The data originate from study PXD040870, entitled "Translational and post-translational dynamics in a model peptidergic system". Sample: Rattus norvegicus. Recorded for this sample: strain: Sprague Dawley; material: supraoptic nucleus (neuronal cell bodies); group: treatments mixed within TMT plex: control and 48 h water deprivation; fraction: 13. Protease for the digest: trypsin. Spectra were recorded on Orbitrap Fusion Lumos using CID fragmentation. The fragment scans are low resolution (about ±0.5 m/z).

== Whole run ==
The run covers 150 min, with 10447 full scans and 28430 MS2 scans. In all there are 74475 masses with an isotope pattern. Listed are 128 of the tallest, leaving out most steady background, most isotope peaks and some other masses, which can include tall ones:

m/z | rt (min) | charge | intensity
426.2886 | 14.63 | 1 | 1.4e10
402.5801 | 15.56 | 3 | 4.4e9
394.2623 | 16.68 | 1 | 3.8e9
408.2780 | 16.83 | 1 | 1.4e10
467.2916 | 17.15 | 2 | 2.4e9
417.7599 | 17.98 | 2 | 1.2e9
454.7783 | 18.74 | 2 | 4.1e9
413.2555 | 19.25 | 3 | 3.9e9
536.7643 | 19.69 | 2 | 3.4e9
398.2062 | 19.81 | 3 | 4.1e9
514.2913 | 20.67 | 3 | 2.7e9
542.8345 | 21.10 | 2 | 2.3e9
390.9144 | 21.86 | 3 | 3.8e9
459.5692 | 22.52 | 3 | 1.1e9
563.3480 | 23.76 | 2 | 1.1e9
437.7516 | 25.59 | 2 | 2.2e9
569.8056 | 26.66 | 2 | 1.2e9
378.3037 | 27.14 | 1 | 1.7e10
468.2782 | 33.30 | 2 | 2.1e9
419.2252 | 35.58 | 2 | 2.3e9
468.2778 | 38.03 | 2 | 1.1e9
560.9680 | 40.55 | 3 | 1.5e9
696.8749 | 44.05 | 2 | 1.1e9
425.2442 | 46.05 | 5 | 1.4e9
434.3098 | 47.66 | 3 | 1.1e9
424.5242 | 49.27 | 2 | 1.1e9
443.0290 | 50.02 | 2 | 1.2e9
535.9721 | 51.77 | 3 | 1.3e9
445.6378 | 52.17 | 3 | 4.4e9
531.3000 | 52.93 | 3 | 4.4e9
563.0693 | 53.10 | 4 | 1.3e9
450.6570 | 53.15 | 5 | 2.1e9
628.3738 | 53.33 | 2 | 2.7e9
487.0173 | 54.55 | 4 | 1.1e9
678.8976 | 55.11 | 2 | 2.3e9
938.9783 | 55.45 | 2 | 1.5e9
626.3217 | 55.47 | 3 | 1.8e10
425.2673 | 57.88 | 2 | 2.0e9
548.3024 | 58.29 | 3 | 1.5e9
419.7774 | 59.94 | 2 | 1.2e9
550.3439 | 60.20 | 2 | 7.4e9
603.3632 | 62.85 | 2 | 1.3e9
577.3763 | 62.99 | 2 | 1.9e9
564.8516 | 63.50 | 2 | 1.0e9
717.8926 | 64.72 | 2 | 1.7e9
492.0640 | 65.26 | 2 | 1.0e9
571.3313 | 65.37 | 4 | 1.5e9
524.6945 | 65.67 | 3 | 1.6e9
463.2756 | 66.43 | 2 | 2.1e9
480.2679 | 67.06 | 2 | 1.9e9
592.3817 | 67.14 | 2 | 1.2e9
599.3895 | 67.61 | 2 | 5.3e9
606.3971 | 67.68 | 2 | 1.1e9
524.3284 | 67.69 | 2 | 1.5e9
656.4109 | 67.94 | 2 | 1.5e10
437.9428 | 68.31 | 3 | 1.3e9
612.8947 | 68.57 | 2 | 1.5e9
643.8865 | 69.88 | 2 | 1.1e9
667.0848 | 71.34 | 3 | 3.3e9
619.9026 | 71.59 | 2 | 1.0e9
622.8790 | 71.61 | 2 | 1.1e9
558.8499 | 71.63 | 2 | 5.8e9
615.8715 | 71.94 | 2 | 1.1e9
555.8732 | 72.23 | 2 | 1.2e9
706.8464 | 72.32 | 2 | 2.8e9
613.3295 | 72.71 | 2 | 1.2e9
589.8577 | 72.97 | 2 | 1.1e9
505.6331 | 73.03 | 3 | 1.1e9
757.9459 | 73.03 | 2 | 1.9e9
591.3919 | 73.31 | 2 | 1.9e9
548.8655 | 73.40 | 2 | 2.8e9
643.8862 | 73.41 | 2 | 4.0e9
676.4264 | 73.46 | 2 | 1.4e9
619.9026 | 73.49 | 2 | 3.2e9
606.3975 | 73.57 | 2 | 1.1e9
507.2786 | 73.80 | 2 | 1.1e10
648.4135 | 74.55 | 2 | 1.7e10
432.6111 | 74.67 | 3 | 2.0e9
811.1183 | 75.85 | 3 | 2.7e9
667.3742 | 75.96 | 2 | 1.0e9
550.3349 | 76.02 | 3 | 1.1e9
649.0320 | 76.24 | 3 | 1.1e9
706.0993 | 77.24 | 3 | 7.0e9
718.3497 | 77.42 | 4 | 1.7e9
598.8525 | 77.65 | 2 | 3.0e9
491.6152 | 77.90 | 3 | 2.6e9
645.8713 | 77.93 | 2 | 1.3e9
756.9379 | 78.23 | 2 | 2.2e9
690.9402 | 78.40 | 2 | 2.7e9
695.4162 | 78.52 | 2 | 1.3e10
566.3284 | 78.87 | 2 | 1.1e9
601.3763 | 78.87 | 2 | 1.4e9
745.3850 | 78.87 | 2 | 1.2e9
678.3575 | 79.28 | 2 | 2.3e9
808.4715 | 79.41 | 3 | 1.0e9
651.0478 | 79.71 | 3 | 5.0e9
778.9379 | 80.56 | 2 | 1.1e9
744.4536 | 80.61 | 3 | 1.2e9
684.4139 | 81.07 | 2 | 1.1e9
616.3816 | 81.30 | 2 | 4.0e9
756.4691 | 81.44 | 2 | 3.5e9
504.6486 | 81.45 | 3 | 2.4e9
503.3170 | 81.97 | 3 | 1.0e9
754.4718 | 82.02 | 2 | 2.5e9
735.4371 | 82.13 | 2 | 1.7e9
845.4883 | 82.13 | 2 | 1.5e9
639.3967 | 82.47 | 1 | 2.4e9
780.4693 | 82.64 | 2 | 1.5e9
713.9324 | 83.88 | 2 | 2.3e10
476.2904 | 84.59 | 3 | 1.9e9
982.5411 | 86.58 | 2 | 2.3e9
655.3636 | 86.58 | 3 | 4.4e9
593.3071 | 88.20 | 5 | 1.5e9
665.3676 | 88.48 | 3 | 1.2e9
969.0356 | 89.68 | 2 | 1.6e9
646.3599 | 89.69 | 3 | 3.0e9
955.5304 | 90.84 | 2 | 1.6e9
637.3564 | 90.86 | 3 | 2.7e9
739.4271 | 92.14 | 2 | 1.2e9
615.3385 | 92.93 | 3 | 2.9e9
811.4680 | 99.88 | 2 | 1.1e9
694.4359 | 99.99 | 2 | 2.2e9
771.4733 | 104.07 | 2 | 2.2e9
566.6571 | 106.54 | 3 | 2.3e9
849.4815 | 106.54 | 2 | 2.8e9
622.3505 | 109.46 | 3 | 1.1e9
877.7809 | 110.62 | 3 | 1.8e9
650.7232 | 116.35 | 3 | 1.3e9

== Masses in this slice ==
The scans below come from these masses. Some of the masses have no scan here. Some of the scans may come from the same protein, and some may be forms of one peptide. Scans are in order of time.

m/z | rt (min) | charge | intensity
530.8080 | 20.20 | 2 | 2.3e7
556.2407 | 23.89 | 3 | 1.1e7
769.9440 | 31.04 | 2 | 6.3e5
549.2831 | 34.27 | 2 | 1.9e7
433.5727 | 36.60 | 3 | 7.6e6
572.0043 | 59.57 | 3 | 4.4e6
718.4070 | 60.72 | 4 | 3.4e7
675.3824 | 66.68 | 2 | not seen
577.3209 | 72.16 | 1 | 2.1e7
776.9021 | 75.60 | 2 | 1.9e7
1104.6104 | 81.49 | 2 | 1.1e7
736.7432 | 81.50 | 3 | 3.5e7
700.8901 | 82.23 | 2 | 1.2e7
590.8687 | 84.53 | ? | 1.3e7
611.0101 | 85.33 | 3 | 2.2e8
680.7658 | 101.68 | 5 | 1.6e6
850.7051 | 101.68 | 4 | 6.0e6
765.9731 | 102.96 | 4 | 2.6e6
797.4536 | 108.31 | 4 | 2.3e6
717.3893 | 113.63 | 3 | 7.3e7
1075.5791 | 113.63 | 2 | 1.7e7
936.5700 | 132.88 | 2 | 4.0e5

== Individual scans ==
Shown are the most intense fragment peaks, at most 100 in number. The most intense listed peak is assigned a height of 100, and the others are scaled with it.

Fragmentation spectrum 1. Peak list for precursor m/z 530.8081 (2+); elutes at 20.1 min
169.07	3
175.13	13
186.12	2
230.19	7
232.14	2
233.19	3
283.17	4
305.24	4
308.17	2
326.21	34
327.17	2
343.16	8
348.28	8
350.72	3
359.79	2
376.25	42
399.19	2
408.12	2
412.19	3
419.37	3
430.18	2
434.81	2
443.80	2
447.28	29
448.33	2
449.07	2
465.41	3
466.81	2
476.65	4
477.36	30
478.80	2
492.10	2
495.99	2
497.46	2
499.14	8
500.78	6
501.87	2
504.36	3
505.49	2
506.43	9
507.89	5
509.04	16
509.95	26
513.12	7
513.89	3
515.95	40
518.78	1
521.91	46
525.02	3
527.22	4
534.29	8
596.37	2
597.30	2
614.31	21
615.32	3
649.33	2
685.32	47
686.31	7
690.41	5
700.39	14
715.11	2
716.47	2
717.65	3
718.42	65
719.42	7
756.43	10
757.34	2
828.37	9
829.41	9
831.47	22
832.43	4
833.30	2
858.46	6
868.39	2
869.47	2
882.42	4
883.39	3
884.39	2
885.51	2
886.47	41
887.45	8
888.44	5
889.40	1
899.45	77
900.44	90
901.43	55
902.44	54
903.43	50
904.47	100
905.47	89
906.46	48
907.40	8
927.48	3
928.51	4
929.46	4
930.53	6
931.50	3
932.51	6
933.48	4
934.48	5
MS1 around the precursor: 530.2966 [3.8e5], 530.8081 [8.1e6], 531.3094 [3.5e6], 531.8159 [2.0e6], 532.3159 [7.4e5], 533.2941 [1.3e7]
Fragment assignments: {"y1 +R": 175.13, "y3 +PA": 343.16, "y5 +PS": 527.22, "y6 +S": 614.31, "y7 +A": 685.32, "b1 +[+304.2071]-A": 376.25, "b2 +A": 447.28, "b3 +S": 534.29, "b5 +PS": 718.42, "b7 +PA": 886.47, "y3-NH3": 326.21, "y4-H2O": 412.19, "y6-NH3": 597.30, "b5-H2O": 700.39, "b7-H2O": 868.39, "a1": 348.28, "a2": 419.37, "a3": 506.43, "a5": 690.41, "a7": 858.46, "parent-H2O 2+": 521.91, "b2 13C": 448.33, "y6 13C": 615.32, "y7 13C": 686.31, "b5 13C": 719.42, "b7 13C": 887.45}
Proposed peptide: [+304.2071]-AASPSPAR - almost certain
Source protein: Calmodulin regulated spectrin-associated protein family, member 3 (Camsap3, A0A8I6AHT4)

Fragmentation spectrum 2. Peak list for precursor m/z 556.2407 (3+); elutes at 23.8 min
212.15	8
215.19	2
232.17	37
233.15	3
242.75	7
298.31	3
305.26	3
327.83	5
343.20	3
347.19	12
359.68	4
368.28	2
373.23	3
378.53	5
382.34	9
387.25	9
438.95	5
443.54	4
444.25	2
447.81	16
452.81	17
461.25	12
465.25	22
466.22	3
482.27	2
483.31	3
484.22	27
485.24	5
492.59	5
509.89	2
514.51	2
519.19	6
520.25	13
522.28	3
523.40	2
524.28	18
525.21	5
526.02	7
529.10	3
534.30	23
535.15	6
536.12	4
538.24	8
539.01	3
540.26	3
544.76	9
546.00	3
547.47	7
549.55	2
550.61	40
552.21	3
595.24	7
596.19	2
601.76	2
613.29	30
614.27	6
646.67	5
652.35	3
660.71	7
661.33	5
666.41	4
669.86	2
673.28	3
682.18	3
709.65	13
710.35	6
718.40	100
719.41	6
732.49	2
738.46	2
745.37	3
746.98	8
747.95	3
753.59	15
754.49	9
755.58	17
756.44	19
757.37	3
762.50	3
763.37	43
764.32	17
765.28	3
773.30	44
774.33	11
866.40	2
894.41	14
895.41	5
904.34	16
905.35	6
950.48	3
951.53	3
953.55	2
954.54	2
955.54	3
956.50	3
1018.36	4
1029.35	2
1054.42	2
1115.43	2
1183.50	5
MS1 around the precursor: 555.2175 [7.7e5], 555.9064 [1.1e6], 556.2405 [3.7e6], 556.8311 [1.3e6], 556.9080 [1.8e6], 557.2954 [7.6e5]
Fragment assignments: {"y2 +GR": 232.17, "y3 +D": 347.19, "y4 +H": 484.22, "y5 +E": 613.29, "y6 +C[+57.0215]": 773.30, "y6 2+": 387.25, "y7 +M": 904.34, "y7 2+": 452.81, "y8 +N": 1018.36, "y8 2+": 509.89, "y9 +P": 1115.43, "y10 2+ +S": 601.76, "b1 +[+304.2071]-C[+57.0215]": 465.25, "b2 +S": 552.21, "b4 +PN": 763.37, "b4 2+": 382.34, "b5 +M": 894.41, "b5 2+": 447.81, "b6 +C[+57.0215]": 1054.42, "b7 +E": 1183.50, "b9 2+ +HD": 718.40, "b2-H2O": 534.30, "b4-H2O": 745.37, "a2": 524.28, "parent-H2O 3+": 550.61, "y4 13C": 485.24, "b2-H2O 13C": 535.15, "y5 13C": 614.27, "b4 13C": 764.32, "y6 13C": 774.33, "b5 13C": 895.41, "y7 13C": 905.35}
Proposed peptide: [+304.2071]-C[+57.0215]SPNMC[+57.0215]EHDGR - almost certain
Source protein: Contactin-associated protein 1 (Cntnap1, P97846)

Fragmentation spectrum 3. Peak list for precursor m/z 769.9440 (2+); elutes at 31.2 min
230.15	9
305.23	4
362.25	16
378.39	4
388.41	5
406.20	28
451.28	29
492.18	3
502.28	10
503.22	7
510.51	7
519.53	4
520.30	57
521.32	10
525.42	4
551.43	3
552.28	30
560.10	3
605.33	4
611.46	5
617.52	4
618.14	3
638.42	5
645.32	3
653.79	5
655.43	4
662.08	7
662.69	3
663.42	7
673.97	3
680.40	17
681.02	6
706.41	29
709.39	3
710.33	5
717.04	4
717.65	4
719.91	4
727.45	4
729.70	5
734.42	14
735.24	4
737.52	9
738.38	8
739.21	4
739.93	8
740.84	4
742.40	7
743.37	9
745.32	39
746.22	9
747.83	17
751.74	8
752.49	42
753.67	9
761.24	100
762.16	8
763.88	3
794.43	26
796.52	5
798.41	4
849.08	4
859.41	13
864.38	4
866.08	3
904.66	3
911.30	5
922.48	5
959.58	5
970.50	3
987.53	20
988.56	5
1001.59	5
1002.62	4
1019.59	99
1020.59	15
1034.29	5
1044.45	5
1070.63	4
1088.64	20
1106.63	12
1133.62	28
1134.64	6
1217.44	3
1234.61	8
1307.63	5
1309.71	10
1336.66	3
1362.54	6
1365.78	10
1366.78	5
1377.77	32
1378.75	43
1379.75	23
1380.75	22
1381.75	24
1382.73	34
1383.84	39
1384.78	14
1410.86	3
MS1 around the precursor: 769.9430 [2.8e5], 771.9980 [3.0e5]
Fragment assignments: {"y1 +K[+304.2071]": 451.28, "y2 +T": 552.28, "y3 +Q": 680.40, "y4 +N": 794.43, "y5 +Q": 922.48, "y6 +P": 1019.59, "y7 +N": 1133.62, "b1 +[+304.2071]-T": 406.20, "b2 +N": 520.30, "b4 +PQ": 745.32, "b5 +N": 859.41, "b6 +Q": 987.53, "b7 +T": 1088.64, "y3-NH3": 663.42, "y6-H2O": 1001.59, "b2-H2O": 502.28, "b4-H2O": 727.45, "b6-NH3": 970.50, "b7-H2O": 1070.63, "a1": 378.39, "parent-H2O 2+": 761.24, "b2 13C": 521.32, "b4 13C": 746.22, "b6 13C": 988.56, "y6 13C": 1020.59, "y7 13C": 1134.64}
Proposed peptide: [+304.2071]-TNPQNQTK[+304.2071] - almost certain
Source protein: UTP14A small subunit processome component (Utp14a, A0A8I6AJ81)

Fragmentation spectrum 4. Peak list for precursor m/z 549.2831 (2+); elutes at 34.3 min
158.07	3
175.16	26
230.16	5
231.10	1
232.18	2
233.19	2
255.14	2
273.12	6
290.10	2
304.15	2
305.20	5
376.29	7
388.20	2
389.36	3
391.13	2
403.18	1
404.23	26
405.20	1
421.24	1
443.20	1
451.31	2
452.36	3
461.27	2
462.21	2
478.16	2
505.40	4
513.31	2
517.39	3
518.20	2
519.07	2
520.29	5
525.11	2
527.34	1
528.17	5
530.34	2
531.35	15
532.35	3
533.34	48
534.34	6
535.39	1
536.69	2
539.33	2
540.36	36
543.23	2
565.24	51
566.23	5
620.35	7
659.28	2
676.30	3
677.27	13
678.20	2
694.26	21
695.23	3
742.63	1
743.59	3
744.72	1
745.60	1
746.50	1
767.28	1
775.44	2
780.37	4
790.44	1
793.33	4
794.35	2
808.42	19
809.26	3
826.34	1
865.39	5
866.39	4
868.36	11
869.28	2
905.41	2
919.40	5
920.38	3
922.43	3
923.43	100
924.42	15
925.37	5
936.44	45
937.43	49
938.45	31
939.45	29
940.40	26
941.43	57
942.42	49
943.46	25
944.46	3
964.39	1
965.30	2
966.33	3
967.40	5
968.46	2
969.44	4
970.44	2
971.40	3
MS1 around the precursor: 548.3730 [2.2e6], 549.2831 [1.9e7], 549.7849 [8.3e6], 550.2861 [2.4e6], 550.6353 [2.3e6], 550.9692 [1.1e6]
Fragment assignments: {"y1 +R": 175.16, "y4 +GMD": 478.16, "y5 +S": 565.24, "y6 +E": 694.26, "b1 +[+304.2071]-V": 404.23, "b2 +E": 533.34, "b3 +S": 620.35, "b5 +GM": 808.42, "b6 +D": 923.43, "y1-NH3": 158.07, "y2-NH3": 273.12, "y4-NH3": 461.27, "y6-H2O": 676.30, "a1": 376.29, "a2": 505.40, "a5": 780.37, "y6-NH3 or b4": 677.27, "parent-H2O 2+": 540.36, "b1 13C": 405.20, "b2 13C": 534.34, "y5 13C": 566.23, "y6 13C": 695.23, "b5 13C": 809.26, "b6 13C": 924.42}
Proposed peptide: [+304.2071]-VESGMDR - almost certain
Source protein: Afadin (Afdn, O35889)

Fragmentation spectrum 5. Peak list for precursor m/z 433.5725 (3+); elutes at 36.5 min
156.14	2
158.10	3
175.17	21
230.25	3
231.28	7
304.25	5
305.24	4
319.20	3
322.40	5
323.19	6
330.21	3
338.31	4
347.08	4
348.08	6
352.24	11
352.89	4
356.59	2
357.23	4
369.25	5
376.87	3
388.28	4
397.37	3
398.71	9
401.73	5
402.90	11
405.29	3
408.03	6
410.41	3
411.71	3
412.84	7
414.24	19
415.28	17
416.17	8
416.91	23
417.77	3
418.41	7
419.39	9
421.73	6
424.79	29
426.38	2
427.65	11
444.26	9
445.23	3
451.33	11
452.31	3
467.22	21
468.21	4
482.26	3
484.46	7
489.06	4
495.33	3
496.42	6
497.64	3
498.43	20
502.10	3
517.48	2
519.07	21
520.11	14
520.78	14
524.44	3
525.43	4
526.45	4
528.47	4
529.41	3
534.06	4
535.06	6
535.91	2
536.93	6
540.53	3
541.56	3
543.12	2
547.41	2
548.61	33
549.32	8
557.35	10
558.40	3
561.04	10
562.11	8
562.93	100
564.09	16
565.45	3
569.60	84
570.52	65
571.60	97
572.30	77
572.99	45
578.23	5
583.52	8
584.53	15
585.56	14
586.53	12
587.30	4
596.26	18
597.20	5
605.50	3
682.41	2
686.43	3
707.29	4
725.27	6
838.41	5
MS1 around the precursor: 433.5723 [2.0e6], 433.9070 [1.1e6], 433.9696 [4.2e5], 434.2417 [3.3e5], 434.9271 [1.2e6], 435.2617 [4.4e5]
Fragment assignments: {"y1 +R": 175.17, "y2 +E": 304.25, "y3 +Y": 467.22, "y4 +E": 596.26, "y5 +E": 725.27, "y6 +L": 838.41, "b3 2+ +[+304.2071]-RLE": 352.24, "b4 2+ +E": 416.91, "b5 2+ +Y": 498.43, "b6 2+ +E": 562.93, "b2-NH3": 557.35, "parent-H2O 3+": 427.65, "y3 13C": 468.21, "b2-NH3 13C": 558.40, "y4 13C": 597.20}
Proposed peptide: [+304.2071]-RLEEYER - almost certain
Source protein: RAS protein activator like 2 (Rasal2, A0A8I6ABU3)

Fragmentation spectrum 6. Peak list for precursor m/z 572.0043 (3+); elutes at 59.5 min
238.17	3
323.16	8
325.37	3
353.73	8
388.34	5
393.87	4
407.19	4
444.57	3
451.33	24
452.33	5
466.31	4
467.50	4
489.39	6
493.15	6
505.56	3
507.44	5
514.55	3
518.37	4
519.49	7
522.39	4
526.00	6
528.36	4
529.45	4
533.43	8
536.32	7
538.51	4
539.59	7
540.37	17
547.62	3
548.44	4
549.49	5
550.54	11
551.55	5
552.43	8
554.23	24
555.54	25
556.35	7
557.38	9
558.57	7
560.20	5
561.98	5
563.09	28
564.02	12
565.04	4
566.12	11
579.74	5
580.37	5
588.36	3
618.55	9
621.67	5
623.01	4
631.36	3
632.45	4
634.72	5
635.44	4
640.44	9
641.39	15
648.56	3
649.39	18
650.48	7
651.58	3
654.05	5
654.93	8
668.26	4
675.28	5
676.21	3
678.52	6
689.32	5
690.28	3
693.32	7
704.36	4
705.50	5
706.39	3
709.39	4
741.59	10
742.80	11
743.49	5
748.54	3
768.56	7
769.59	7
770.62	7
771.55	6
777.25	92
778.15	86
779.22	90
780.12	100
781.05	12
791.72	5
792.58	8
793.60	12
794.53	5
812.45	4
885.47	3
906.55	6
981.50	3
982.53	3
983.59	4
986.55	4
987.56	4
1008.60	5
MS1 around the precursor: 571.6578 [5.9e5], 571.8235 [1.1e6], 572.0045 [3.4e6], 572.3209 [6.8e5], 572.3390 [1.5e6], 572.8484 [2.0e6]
Fragment assignments: {"y1 +K[+304.2071]": 451.33, "y2 +T": 552.43, "y3 +P": 649.39, "y4 +Y": 812.45, "y6 +PV": 1008.60, "b2 +[+304.2071]-NM": 550.54, "b6 2+": 533.43, "parent-H2O 3+": 566.12, "y1 13C": 452.33, "b2 13C": 551.55, "y3 13C": 650.48}
Proposed peptide: [+304.2071]-NMRPVYPTK[+304.2071] - highly likely
Source protein: Ectonucleotide pyrophosphatase/phosphodiesterase family member 1 (Enpp1, Q924C3)

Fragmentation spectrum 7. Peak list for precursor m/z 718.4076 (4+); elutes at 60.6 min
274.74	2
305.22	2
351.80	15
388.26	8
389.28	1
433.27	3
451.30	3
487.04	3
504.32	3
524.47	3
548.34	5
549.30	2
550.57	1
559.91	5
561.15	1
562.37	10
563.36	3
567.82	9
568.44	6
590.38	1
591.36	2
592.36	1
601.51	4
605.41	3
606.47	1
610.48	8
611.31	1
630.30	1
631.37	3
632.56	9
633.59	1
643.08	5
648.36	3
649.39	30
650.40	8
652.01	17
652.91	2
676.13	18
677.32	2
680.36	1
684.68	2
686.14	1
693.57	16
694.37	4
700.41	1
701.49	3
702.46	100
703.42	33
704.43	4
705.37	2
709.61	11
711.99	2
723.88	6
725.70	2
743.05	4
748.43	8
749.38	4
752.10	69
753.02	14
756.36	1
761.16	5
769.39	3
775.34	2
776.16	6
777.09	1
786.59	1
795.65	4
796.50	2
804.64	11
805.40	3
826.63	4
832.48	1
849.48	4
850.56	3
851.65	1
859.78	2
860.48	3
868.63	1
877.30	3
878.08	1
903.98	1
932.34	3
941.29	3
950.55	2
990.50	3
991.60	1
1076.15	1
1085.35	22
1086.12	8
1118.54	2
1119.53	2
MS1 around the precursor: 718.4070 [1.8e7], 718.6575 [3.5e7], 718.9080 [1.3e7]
Fragment assignments: {"y1 +K[+304.2071]": 451.30, "y2 +P": 548.34, "y3 +G": 605.41, "y4 +P": 702.46, "y4 2+": 351.80, "y5 2+ +K[+304.2071]": 567.82, "y6 2+ +E": 632.56, "y7 2+ +S": 676.13, "y10 2+ +TTV": 826.63, "y11 2+ +T": 877.30, "y13 2+ +GA": 941.29, "y16 3+ +SSA": 709.61, "b2 +[+304.2071]-QA": 504.32, "b3 +S": 591.36, "b4 +G": 648.36, "b8": 990.50, "b10 +GA": 1118.54, "b10 2+": 559.91, "b11 2+ +T": 610.48, "b15 2+": 804.64, "b17 2+ +EK[+304.2071]": 1085.35, "b4-NH3": 631.37, "b12-H2O 2+": 652.01, "b14-H2O 2+": 752.10, "y2 13C": 549.30, "b3 13C": 592.36, "y3 13C": 606.47, "y4 13C": 703.42, "b8 13C": 991.60, "b10 13C": 1119.53}
Proposed peptide: [+304.2071]-QASGPSSAGATTTVSEK[+304.2071]PGPK[+304.2071] - almost certain
Source protein: CAP-Gly domain-containing linker protein 2 (Clip2, O55156)

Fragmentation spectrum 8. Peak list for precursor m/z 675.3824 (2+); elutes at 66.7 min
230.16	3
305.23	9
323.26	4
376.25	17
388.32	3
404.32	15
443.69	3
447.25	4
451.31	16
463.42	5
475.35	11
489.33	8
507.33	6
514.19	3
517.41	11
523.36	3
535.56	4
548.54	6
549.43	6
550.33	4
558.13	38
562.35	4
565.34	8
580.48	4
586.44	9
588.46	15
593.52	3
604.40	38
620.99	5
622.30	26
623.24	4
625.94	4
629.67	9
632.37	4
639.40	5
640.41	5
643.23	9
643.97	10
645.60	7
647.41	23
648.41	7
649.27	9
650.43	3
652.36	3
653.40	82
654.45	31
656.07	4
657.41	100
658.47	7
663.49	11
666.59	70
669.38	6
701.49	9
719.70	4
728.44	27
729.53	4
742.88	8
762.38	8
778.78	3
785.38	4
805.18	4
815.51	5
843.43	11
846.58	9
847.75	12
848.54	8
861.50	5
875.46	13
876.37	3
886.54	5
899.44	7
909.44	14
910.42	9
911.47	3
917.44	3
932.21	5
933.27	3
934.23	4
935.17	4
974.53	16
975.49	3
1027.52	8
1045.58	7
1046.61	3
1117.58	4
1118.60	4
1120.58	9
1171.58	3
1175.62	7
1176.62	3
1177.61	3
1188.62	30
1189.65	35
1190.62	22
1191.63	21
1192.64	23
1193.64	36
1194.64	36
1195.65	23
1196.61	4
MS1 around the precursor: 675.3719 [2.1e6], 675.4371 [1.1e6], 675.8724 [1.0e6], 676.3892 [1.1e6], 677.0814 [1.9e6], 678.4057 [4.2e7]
Fragment assignments: {"y5": 649.27, "y6 +I": 762.38, "y7 +L": 875.46, "y8 +V": 974.53, "b1 +[+304.2071]-A": 376.25, "b2 +V": 475.35, "b3 +L": 588.46, "b4 +I": 701.49, "b5 +N": 815.51, "b6 +A": 886.54, "b8 +C[+57.0215]E": 1175.62, "parent-H2O 2+": 666.59, "y5 13C": 650.43, "y7 13C": 876.37, "y8 13C": 975.49, "b8 13C": 1176.62}
Proposed peptide: [+304.2071]-AVLINAC[+57.0215]ER - highly likely
Source protein: Transmembrane protein 59-like (Tmem59l, Q5HZE8)

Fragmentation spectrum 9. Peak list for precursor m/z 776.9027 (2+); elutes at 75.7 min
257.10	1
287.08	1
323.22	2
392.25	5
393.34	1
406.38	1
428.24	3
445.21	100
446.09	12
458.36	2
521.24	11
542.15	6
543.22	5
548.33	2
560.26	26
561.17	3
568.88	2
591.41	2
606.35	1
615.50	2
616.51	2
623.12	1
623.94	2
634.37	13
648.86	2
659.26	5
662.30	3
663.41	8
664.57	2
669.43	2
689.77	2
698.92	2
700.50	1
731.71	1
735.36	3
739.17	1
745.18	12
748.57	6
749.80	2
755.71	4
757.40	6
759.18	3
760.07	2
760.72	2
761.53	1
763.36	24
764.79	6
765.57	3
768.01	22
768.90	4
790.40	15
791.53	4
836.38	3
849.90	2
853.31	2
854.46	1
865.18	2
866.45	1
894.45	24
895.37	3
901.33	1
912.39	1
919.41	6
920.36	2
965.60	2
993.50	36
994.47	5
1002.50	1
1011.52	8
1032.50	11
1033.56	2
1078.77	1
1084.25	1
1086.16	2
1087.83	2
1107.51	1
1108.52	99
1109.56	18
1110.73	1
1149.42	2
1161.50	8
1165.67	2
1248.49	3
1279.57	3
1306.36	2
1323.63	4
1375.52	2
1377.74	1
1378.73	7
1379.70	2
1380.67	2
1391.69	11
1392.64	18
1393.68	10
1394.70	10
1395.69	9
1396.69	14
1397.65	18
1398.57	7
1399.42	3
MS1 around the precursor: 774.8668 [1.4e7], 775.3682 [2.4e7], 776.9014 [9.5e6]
Fragment assignments: {"y4": 445.21, "y5 +N[+0.9840]": 560.26, "y6 +V": 659.26, "y7 +M": 790.40, "y8 +E": 919.41, "y9 +L": 1032.50, "y10 +E": 1161.50, "b1 +[+304.2071]-S": 392.25, "b2 +E": 521.24, "b3 +L": 634.37, "b4 +E": 763.36, "b5 +M": 894.45, "b6 +V": 993.50, "b7 +N[+0.9840]": 1108.52, "b9 +GN": 1279.57, "b10 +V": 1378.73, "y4-NH3": 428.24, "a4": 735.36, "parent-H2O 2+": 768.01, "b1 13C": 393.34, "y4 13C": 446.09, "y5 13C": 561.17, "y7 13C": 791.53, "b5 13C": 895.37, "y8 13C": 920.36, "b6 13C": 994.47, "y9 13C": 1033.56, "b7 13C": 1109.56, "b10 13C": 1379.70}
Proposed peptide: [+304.2071]-SELEMVN[+0.9840]GNVR - almost certain
Source protein: Target of myb1 homolog (Chicken) (Tom1, Q5XI21)

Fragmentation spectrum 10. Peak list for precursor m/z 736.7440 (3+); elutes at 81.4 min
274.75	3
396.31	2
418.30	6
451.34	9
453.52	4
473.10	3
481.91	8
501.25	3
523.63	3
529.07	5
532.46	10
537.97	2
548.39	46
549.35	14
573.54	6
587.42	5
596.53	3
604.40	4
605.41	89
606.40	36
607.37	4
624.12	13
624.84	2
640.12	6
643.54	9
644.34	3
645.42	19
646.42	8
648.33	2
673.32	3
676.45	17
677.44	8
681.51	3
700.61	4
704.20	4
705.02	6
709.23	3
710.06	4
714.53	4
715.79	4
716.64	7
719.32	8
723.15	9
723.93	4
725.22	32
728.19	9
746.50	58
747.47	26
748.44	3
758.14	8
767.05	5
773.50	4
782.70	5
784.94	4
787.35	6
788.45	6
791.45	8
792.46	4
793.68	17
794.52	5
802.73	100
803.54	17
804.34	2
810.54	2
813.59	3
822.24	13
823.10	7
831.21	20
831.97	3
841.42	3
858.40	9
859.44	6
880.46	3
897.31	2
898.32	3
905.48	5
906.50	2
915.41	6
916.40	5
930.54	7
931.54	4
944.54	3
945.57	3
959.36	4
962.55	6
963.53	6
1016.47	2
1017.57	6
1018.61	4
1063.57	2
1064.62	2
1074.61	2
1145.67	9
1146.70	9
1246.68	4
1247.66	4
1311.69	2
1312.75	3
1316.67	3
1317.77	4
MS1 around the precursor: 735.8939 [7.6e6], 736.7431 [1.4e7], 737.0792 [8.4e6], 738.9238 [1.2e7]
Fragment assignments: {"y1 +K[+304.2071]": 451.34, "y2 +P": 548.39, "y3 +G": 605.41, "y4 +A": 676.45, "y5 +N[+0.9840]": 791.45, "y6 +N": 905.48, "y7 +G": 962.55, "y7 2+": 481.91, "y8 +T": 1063.57, "b1 +[+304.2071]-L": 418.30, "b3 +NI": 645.42, "b4 +T": 746.50, "b6 +PS": 930.54, "b7 +S": 1017.57, "b8 +G": 1074.61, "b9 +A": 1145.67, "b10 +T": 1246.68, "b10 2+": 624.12, "b14 2+": 802.73, "b15 2+ +G": 831.21, "y7-H2O": 944.54, "b11-H2O 2+": 643.54, "b14-H2O 2+": 793.68, "y8 2+ or b2": 532.46, "y2 13C": 549.35, "y3 13C": 606.40, "b3 13C": 646.42, "y4 13C": 677.44, "b4 13C": 747.47, "y5 13C": 792.46, "y6 13C": 906.50, "b6 13C": 931.54, "b7 13C": 1018.61}
Proposed peptide: [+304.2071]-LNITPSSGATGNN[+0.9840]AGPK[+304.2071] - highly likely
Source protein: Protein NDRG1 (Ndrg1, Q6JE36)

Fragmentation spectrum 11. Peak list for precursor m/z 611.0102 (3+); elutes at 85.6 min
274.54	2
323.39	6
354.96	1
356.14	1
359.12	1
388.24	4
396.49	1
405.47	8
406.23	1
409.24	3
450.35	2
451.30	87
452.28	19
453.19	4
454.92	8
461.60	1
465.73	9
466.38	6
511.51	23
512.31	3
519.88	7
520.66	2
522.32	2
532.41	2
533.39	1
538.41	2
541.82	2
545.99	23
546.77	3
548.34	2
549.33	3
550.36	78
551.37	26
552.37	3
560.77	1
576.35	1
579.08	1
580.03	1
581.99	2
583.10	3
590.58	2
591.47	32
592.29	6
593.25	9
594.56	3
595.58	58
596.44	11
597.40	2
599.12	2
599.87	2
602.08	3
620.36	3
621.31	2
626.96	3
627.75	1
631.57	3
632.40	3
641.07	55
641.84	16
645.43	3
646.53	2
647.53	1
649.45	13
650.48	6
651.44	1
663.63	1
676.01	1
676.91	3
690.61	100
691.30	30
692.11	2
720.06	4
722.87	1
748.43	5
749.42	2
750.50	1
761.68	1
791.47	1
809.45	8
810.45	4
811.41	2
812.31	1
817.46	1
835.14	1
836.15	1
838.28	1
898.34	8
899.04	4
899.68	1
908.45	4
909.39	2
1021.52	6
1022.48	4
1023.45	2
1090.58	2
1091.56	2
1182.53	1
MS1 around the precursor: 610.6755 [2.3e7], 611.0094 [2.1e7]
Fragment assignments: {"y1 +K[+304.2071]": 451.30, "y2 +V": 550.36, "y3 +V": 649.45, "y4 +C[+57.0215]": 809.45, "b3 +[+304.2071]-DTV": 620.36, "b4 +Q": 748.43, "b5 +C[+57.0215]": 908.45, "b5 2+": 454.92, "b6 +L": 1021.52, "b6 2+": 511.51, "b7 2+ +C[+57.0215]": 591.47, "b8 2+ +V": 641.07, "b9 2+ +V": 690.61, "y1 13C": 452.28, "y2 13C": 551.37, "y3 13C": 650.48, "b4 13C": 749.42, "y4 13C": 810.45, "b5 13C": 909.39, "b6 13C": 1022.48}
Proposed peptide: [+304.2071]-DTVQC[+57.0215]LC[+57.0215]VVK[+304.2071] picked at isotope +1 - highly likely; [+304.2071]-STGQETIEMVK[+304.2071] - less likely
Source protein: Myelin-associated glycoprotein (Mag, P07722)

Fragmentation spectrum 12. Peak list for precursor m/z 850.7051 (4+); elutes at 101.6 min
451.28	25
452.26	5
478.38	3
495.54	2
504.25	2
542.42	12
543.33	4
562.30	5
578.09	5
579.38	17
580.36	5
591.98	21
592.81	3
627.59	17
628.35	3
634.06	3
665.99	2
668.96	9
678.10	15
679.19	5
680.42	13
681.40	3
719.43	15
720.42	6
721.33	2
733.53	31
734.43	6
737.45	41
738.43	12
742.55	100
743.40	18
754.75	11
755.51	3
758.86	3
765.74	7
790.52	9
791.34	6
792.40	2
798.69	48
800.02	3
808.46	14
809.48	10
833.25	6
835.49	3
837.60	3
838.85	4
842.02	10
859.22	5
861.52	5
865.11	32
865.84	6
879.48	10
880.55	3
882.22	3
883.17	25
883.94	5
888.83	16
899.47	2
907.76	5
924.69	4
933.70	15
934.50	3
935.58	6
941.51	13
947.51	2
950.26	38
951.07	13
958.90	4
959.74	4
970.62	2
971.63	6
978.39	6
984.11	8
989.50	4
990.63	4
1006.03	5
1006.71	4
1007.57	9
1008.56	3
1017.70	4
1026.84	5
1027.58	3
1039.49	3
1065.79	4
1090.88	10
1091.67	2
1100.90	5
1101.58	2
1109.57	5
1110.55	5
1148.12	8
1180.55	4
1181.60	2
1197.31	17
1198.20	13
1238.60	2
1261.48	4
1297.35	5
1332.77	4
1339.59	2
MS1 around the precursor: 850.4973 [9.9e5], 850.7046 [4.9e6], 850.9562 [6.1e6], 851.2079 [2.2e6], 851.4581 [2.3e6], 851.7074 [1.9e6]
Fragment assignments: {"y1 +K[+304.2071]": 451.28, "y2 +Q": 579.38, "y3 +T": 680.42, "y4 +G": 737.45, "y5 +A": 808.46, "y6 +A": 879.48, "y7 +Q": 1007.57, "y18 2+": 1109.57, "b6 2+": 542.42, "b7 2+ +V": 591.98, "b8 2+ +A": 627.59, "b9 2+ +T": 678.10, "b10 2+ +E": 742.55, "b13 2+ +PIA": 883.17, "b14 2+ +T": 933.70, "b16 2+ +WQ": 1090.88, "b18 2+ +NV": 1197.31, "y2-NH3": 562.30, "y4-H2O": 719.43, "y5-H2O": 790.52, "y6-H2O": 861.52, "y15-H2O 2+": 950.26, "b10-H2O 2+": 733.53, "y1 13C": 452.26, "y2 13C": 580.36, "y3 13C": 681.40, "y4 13C": 738.43, "y6 13C": 880.55, "y7 13C": 1008.56}
Proposed peptide: [+304.2071]-THPEWQVATEPIATWQNVQAAGTQK[+304.2071] - almost certain
Source protein: Deoxyguanosine kinase (Dguok, D3ZDE4)

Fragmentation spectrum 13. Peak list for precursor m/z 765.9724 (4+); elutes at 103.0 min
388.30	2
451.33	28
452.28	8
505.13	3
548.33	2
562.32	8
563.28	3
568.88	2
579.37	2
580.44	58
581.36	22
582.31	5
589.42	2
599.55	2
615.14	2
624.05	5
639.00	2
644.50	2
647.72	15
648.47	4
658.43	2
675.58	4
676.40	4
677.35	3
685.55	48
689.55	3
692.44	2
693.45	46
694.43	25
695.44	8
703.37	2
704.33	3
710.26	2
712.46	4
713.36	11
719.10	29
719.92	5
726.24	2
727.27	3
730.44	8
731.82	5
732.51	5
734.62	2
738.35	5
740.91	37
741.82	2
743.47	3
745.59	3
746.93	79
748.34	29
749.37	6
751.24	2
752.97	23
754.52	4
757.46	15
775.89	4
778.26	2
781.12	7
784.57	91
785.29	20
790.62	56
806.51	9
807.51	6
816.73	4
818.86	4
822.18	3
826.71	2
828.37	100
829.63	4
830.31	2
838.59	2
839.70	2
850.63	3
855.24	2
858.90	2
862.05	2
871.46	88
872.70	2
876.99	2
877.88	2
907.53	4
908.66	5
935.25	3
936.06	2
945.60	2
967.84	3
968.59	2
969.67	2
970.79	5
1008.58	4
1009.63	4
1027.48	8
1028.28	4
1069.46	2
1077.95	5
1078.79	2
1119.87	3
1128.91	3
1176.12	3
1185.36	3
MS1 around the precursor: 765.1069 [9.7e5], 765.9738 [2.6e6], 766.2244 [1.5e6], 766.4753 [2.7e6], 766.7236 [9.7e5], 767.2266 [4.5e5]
Fragment assignments: {"y1 +K[+304.2071]": 451.33, "y2 +E": 580.44, "y3 +I": 693.45, "y4 +L": 806.51, "y5 +T": 907.53, "y6 +T": 1008.58, "b5 2+": 757.46, "b9 3+": 647.72, "b10 3+ +I": 685.55, "b11 3+ +T": 719.10, "b13 3+ +TL": 790.62, "y2-H2O": 562.32, "y1 13C": 452.28, "y2-H2O 13C": 563.28, "y2 13C": 581.36, "y3 13C": 694.43, "y4 13C": 807.51}
Proposed peptide: [+304.2071]-VK[+304.2071]K[+304.2071]EDEVQAITTLIEK[+304.2071] - almost certain
Source protein: Coiled-coil domain-containing protein 43 (Ccdc43, Q5BK07)

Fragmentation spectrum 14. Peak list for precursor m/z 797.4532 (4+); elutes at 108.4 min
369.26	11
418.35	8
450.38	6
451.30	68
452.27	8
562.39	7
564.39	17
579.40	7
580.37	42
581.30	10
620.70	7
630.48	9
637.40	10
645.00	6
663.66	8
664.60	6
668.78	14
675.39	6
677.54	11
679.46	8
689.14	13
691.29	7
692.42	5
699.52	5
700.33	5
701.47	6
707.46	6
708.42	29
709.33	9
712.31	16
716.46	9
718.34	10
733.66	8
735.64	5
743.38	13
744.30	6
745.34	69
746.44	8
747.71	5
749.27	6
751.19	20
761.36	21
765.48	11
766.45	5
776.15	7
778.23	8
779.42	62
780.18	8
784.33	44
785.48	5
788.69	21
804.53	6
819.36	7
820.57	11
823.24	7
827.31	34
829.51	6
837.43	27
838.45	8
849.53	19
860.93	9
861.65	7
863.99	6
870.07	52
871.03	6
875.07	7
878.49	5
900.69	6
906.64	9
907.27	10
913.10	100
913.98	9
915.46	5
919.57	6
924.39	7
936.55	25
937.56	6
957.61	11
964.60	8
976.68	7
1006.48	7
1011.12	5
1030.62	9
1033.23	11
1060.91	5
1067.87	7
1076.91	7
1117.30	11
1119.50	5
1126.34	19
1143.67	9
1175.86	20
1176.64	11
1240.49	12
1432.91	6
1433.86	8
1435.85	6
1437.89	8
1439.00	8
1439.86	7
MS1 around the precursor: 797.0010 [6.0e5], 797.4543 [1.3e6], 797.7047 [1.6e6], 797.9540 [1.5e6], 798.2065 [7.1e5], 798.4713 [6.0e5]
Fragment assignments: {"y1 +K[+304.2071]": 451.30, "y2 +E": 580.37, "y3 +Q": 708.42, "y4 +E": 837.43, "y5 +V": 936.55, "b11 2+": 712.31, "b13 2+ +AL": 804.53, "b17 2+": 976.68, "b18 2+ +L": 1033.23, "b20 2+ +SV": 1126.34, "b21 2+ +V": 1175.86, "b22 2+ +E": 1240.49, "y16-H2O 2+": 957.61, "y19 2+ or b20-H2O 2+": 1117.30, "y1 13C": 452.27, "y2 13C": 581.30, "y3 13C": 709.33, "y4 13C": 838.45}
Proposed peptide: [+304.2071]-AVDHINSTIAPALISSGLSVVEQEK[+304.2071] - almost certain
Source protein: Gamma-enolase (Eno2, P07323)

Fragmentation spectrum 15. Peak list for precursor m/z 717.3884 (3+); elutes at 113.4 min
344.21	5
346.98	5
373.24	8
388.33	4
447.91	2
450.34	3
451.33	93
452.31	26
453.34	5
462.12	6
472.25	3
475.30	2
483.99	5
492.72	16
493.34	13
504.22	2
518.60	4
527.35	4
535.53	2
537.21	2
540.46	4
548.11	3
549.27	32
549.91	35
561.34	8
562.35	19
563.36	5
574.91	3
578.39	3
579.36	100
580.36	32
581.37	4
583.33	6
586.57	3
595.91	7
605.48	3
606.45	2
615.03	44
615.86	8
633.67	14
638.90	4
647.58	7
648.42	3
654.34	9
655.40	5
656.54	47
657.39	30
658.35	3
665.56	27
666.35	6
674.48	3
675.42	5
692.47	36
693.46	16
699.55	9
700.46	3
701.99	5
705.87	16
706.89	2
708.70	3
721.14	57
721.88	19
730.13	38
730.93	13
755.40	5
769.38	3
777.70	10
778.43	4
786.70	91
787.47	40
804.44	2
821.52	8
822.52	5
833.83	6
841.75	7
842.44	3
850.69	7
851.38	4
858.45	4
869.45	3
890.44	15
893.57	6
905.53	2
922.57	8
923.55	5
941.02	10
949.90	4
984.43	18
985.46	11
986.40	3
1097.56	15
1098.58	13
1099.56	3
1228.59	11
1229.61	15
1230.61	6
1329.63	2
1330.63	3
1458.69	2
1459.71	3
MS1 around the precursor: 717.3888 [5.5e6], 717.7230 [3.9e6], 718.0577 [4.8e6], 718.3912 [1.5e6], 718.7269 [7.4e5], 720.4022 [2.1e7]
Fragment assignments: {"y1 +K[+304.2071]": 451.33, "y2 +Q": 579.36, "y3 +L": 692.47, "y4 +E": 821.52, "y5 +T": 922.57, "y6 2+ +M": 527.35, "b2 +[+304.2071]-FM": 583.33, "b3 +A": 654.34, "b4 +T": 755.40, "b5 +N": 869.45, "b6 +D": 984.43, "b6 2+": 492.72, "b7 +L": 1097.56, "b7 2+": 549.27, "b8 +M": 1228.59, "b8 2+": 615.03, "b9 +T": 1329.63, "b9 2+": 665.56, "b10 +E": 1458.69, "b10 2+": 730.13, "b11 2+ +L": 786.70, "y2-H2O": 561.34, "y2-NH3": 562.35, "y3-H2O": 674.48, "y3-NH3": 675.42, "y4-NH3": 804.44, "y5-NH3": 905.53, "b9-H2O 2+": 656.54, "b10-H2O 2+": 721.14, "y2-NH3 13C": 563.36, "y2 13C": 580.36, "b3 13C": 655.40, "y3 13C": 693.46, "y4 13C": 822.52, "y5 13C": 923.55, "b6 13C": 985.46, "b7 13C": 1098.58}
Proposed peptide: [+304.2071]-FMATNDLMTELQK[+304.2071] - almost certain
Source protein: Cullin-associated NEDD8-dissociated protein 1 (Cand1, P97536)

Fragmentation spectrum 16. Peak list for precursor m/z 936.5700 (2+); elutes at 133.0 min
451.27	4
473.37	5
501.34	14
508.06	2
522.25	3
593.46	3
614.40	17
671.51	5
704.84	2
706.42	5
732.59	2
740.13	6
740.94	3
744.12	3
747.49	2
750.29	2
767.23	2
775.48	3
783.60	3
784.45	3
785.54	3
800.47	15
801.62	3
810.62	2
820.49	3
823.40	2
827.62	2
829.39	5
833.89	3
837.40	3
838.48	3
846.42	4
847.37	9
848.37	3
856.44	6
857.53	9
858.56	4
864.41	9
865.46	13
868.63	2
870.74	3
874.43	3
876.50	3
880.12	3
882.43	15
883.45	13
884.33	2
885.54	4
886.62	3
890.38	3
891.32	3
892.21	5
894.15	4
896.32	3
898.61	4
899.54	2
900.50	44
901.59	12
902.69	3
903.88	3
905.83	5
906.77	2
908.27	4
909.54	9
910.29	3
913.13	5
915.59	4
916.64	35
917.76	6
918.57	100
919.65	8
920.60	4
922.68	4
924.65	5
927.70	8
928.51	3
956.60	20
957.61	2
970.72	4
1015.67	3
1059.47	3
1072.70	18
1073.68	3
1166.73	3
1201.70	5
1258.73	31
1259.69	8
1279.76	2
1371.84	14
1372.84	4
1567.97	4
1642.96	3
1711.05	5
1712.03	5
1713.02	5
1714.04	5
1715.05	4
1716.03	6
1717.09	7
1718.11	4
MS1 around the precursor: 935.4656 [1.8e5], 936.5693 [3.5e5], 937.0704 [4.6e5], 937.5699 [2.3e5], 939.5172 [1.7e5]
Fragment assignments: {"y4": 522.25, "y5 +A": 593.46, "y6 +L": 706.42, "y8 +PI": 916.64, "y9 +V": 1015.67, "y10 +G": 1072.70, "y11 +E": 1201.70, "y12 +G": 1258.73, "y13 +L": 1371.84, "b2 +[+304.2071]-PV": 501.34, "b3 +L": 614.40, "b4 +G": 671.51, "b5 +E": 800.47, "b6 +G": 857.53, "b7 +V": 956.60, "b9 +PI": 1166.73, "b10 +L": 1279.76, "y8-H2O": 898.61, "a2": 473.37, "b6 13C": 858.56, "y8 13C": 917.76, "b7 13C": 957.61, "y10 13C": 1073.68, "y12 13C": 1259.69, "y13 13C": 1372.84}
Proposed peptide: [+304.2071]-PVLGEGVPILASFLR - almost certain
Source protein: Cullin-associated NEDD8-dissociated protein 1 (Cand1, P97536)

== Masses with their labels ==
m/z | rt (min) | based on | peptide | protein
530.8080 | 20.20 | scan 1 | [+304.2071]-AASPSPAR | Camsap3
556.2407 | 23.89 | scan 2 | [+304.2071]-C[+57.0215]SPNMC[+57.0215]EHDGR | Cntnap1
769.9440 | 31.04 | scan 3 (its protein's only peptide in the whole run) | [+304.2071]-TNPQNQTK[+304.2071] | Utp14a (rests on one peptide)
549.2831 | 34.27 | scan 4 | [+304.2071]-VESGMDR | Afdn
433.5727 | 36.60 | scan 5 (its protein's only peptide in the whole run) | [+304.2071]-RLEEYER | Rasal2 (rests on one peptide)
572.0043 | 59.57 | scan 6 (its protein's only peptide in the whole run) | [+304.2071]-NMRPVYPTK[+304.2071] | Enpp1 (rests on one peptide)
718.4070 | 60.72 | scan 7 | [+304.2071]-QASGPSSAGATTTVSEK[+304.2071]PGPK[+304.2071] | Clip2
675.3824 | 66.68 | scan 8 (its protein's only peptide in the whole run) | [+304.2071]-AVLINAC[+57.0215]ER | Tmem59l (rests on one peptide)
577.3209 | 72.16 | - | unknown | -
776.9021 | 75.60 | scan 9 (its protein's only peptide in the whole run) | [+304.2071]-SELEMVN[+0.9840]GNVR | Tom1 (rests on one peptide)
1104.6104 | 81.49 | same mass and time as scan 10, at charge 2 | [+304.2071]-LNITPSSGATGNN[+0.9840]AGPK[+304.2071] | Ndrg1
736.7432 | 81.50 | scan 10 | [+304.2071]-LNITPSSGATGNN[+0.9840]AGPK[+304.2071] | Ndrg1
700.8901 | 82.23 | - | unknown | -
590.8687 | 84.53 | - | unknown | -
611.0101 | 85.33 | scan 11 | [+304.2071]-DTVQC[+57.0215]LC[+57.0215]VVK[+304.2071] picked at isotope +1 | Mag
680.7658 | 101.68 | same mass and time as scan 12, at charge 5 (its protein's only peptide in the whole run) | [+304.2071]-THPEWQVATEPIATWQNVQAAGTQK[+304.2071] | Dguok (rests on one peptide)
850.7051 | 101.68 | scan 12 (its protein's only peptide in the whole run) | [+304.2071]-THPEWQVATEPIATWQNVQAAGTQK[+304.2071] | Dguok (rests on one peptide)
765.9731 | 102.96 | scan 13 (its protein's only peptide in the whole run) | [+304.2071]-VK[+304.2071]K[+304.2071]EDEVQAITTLIEK[+304.2071] | Ccdc43 (rests on one peptide)
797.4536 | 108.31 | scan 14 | [+304.2071]-AVDHINSTIAPALISSGLSVVEQEK[+304.2071] | Eno2
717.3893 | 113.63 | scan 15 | [+304.2071]-FMATNDLMTELQK[+304.2071] | Cand1
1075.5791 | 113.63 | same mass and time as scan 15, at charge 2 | [+304.2071]-FMATNDLMTELQK[+304.2071] | Cand1
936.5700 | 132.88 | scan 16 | [+304.2071]-PVLGEGVPILASFLR | Cand1

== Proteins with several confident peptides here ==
- Scans 15 and 16: 2 peptides of Cullin-associated NEDD8-dissociated protein 1 (Cand1, P97536). These scans cover residues 24-36 and 646-660 of its 1230 residues.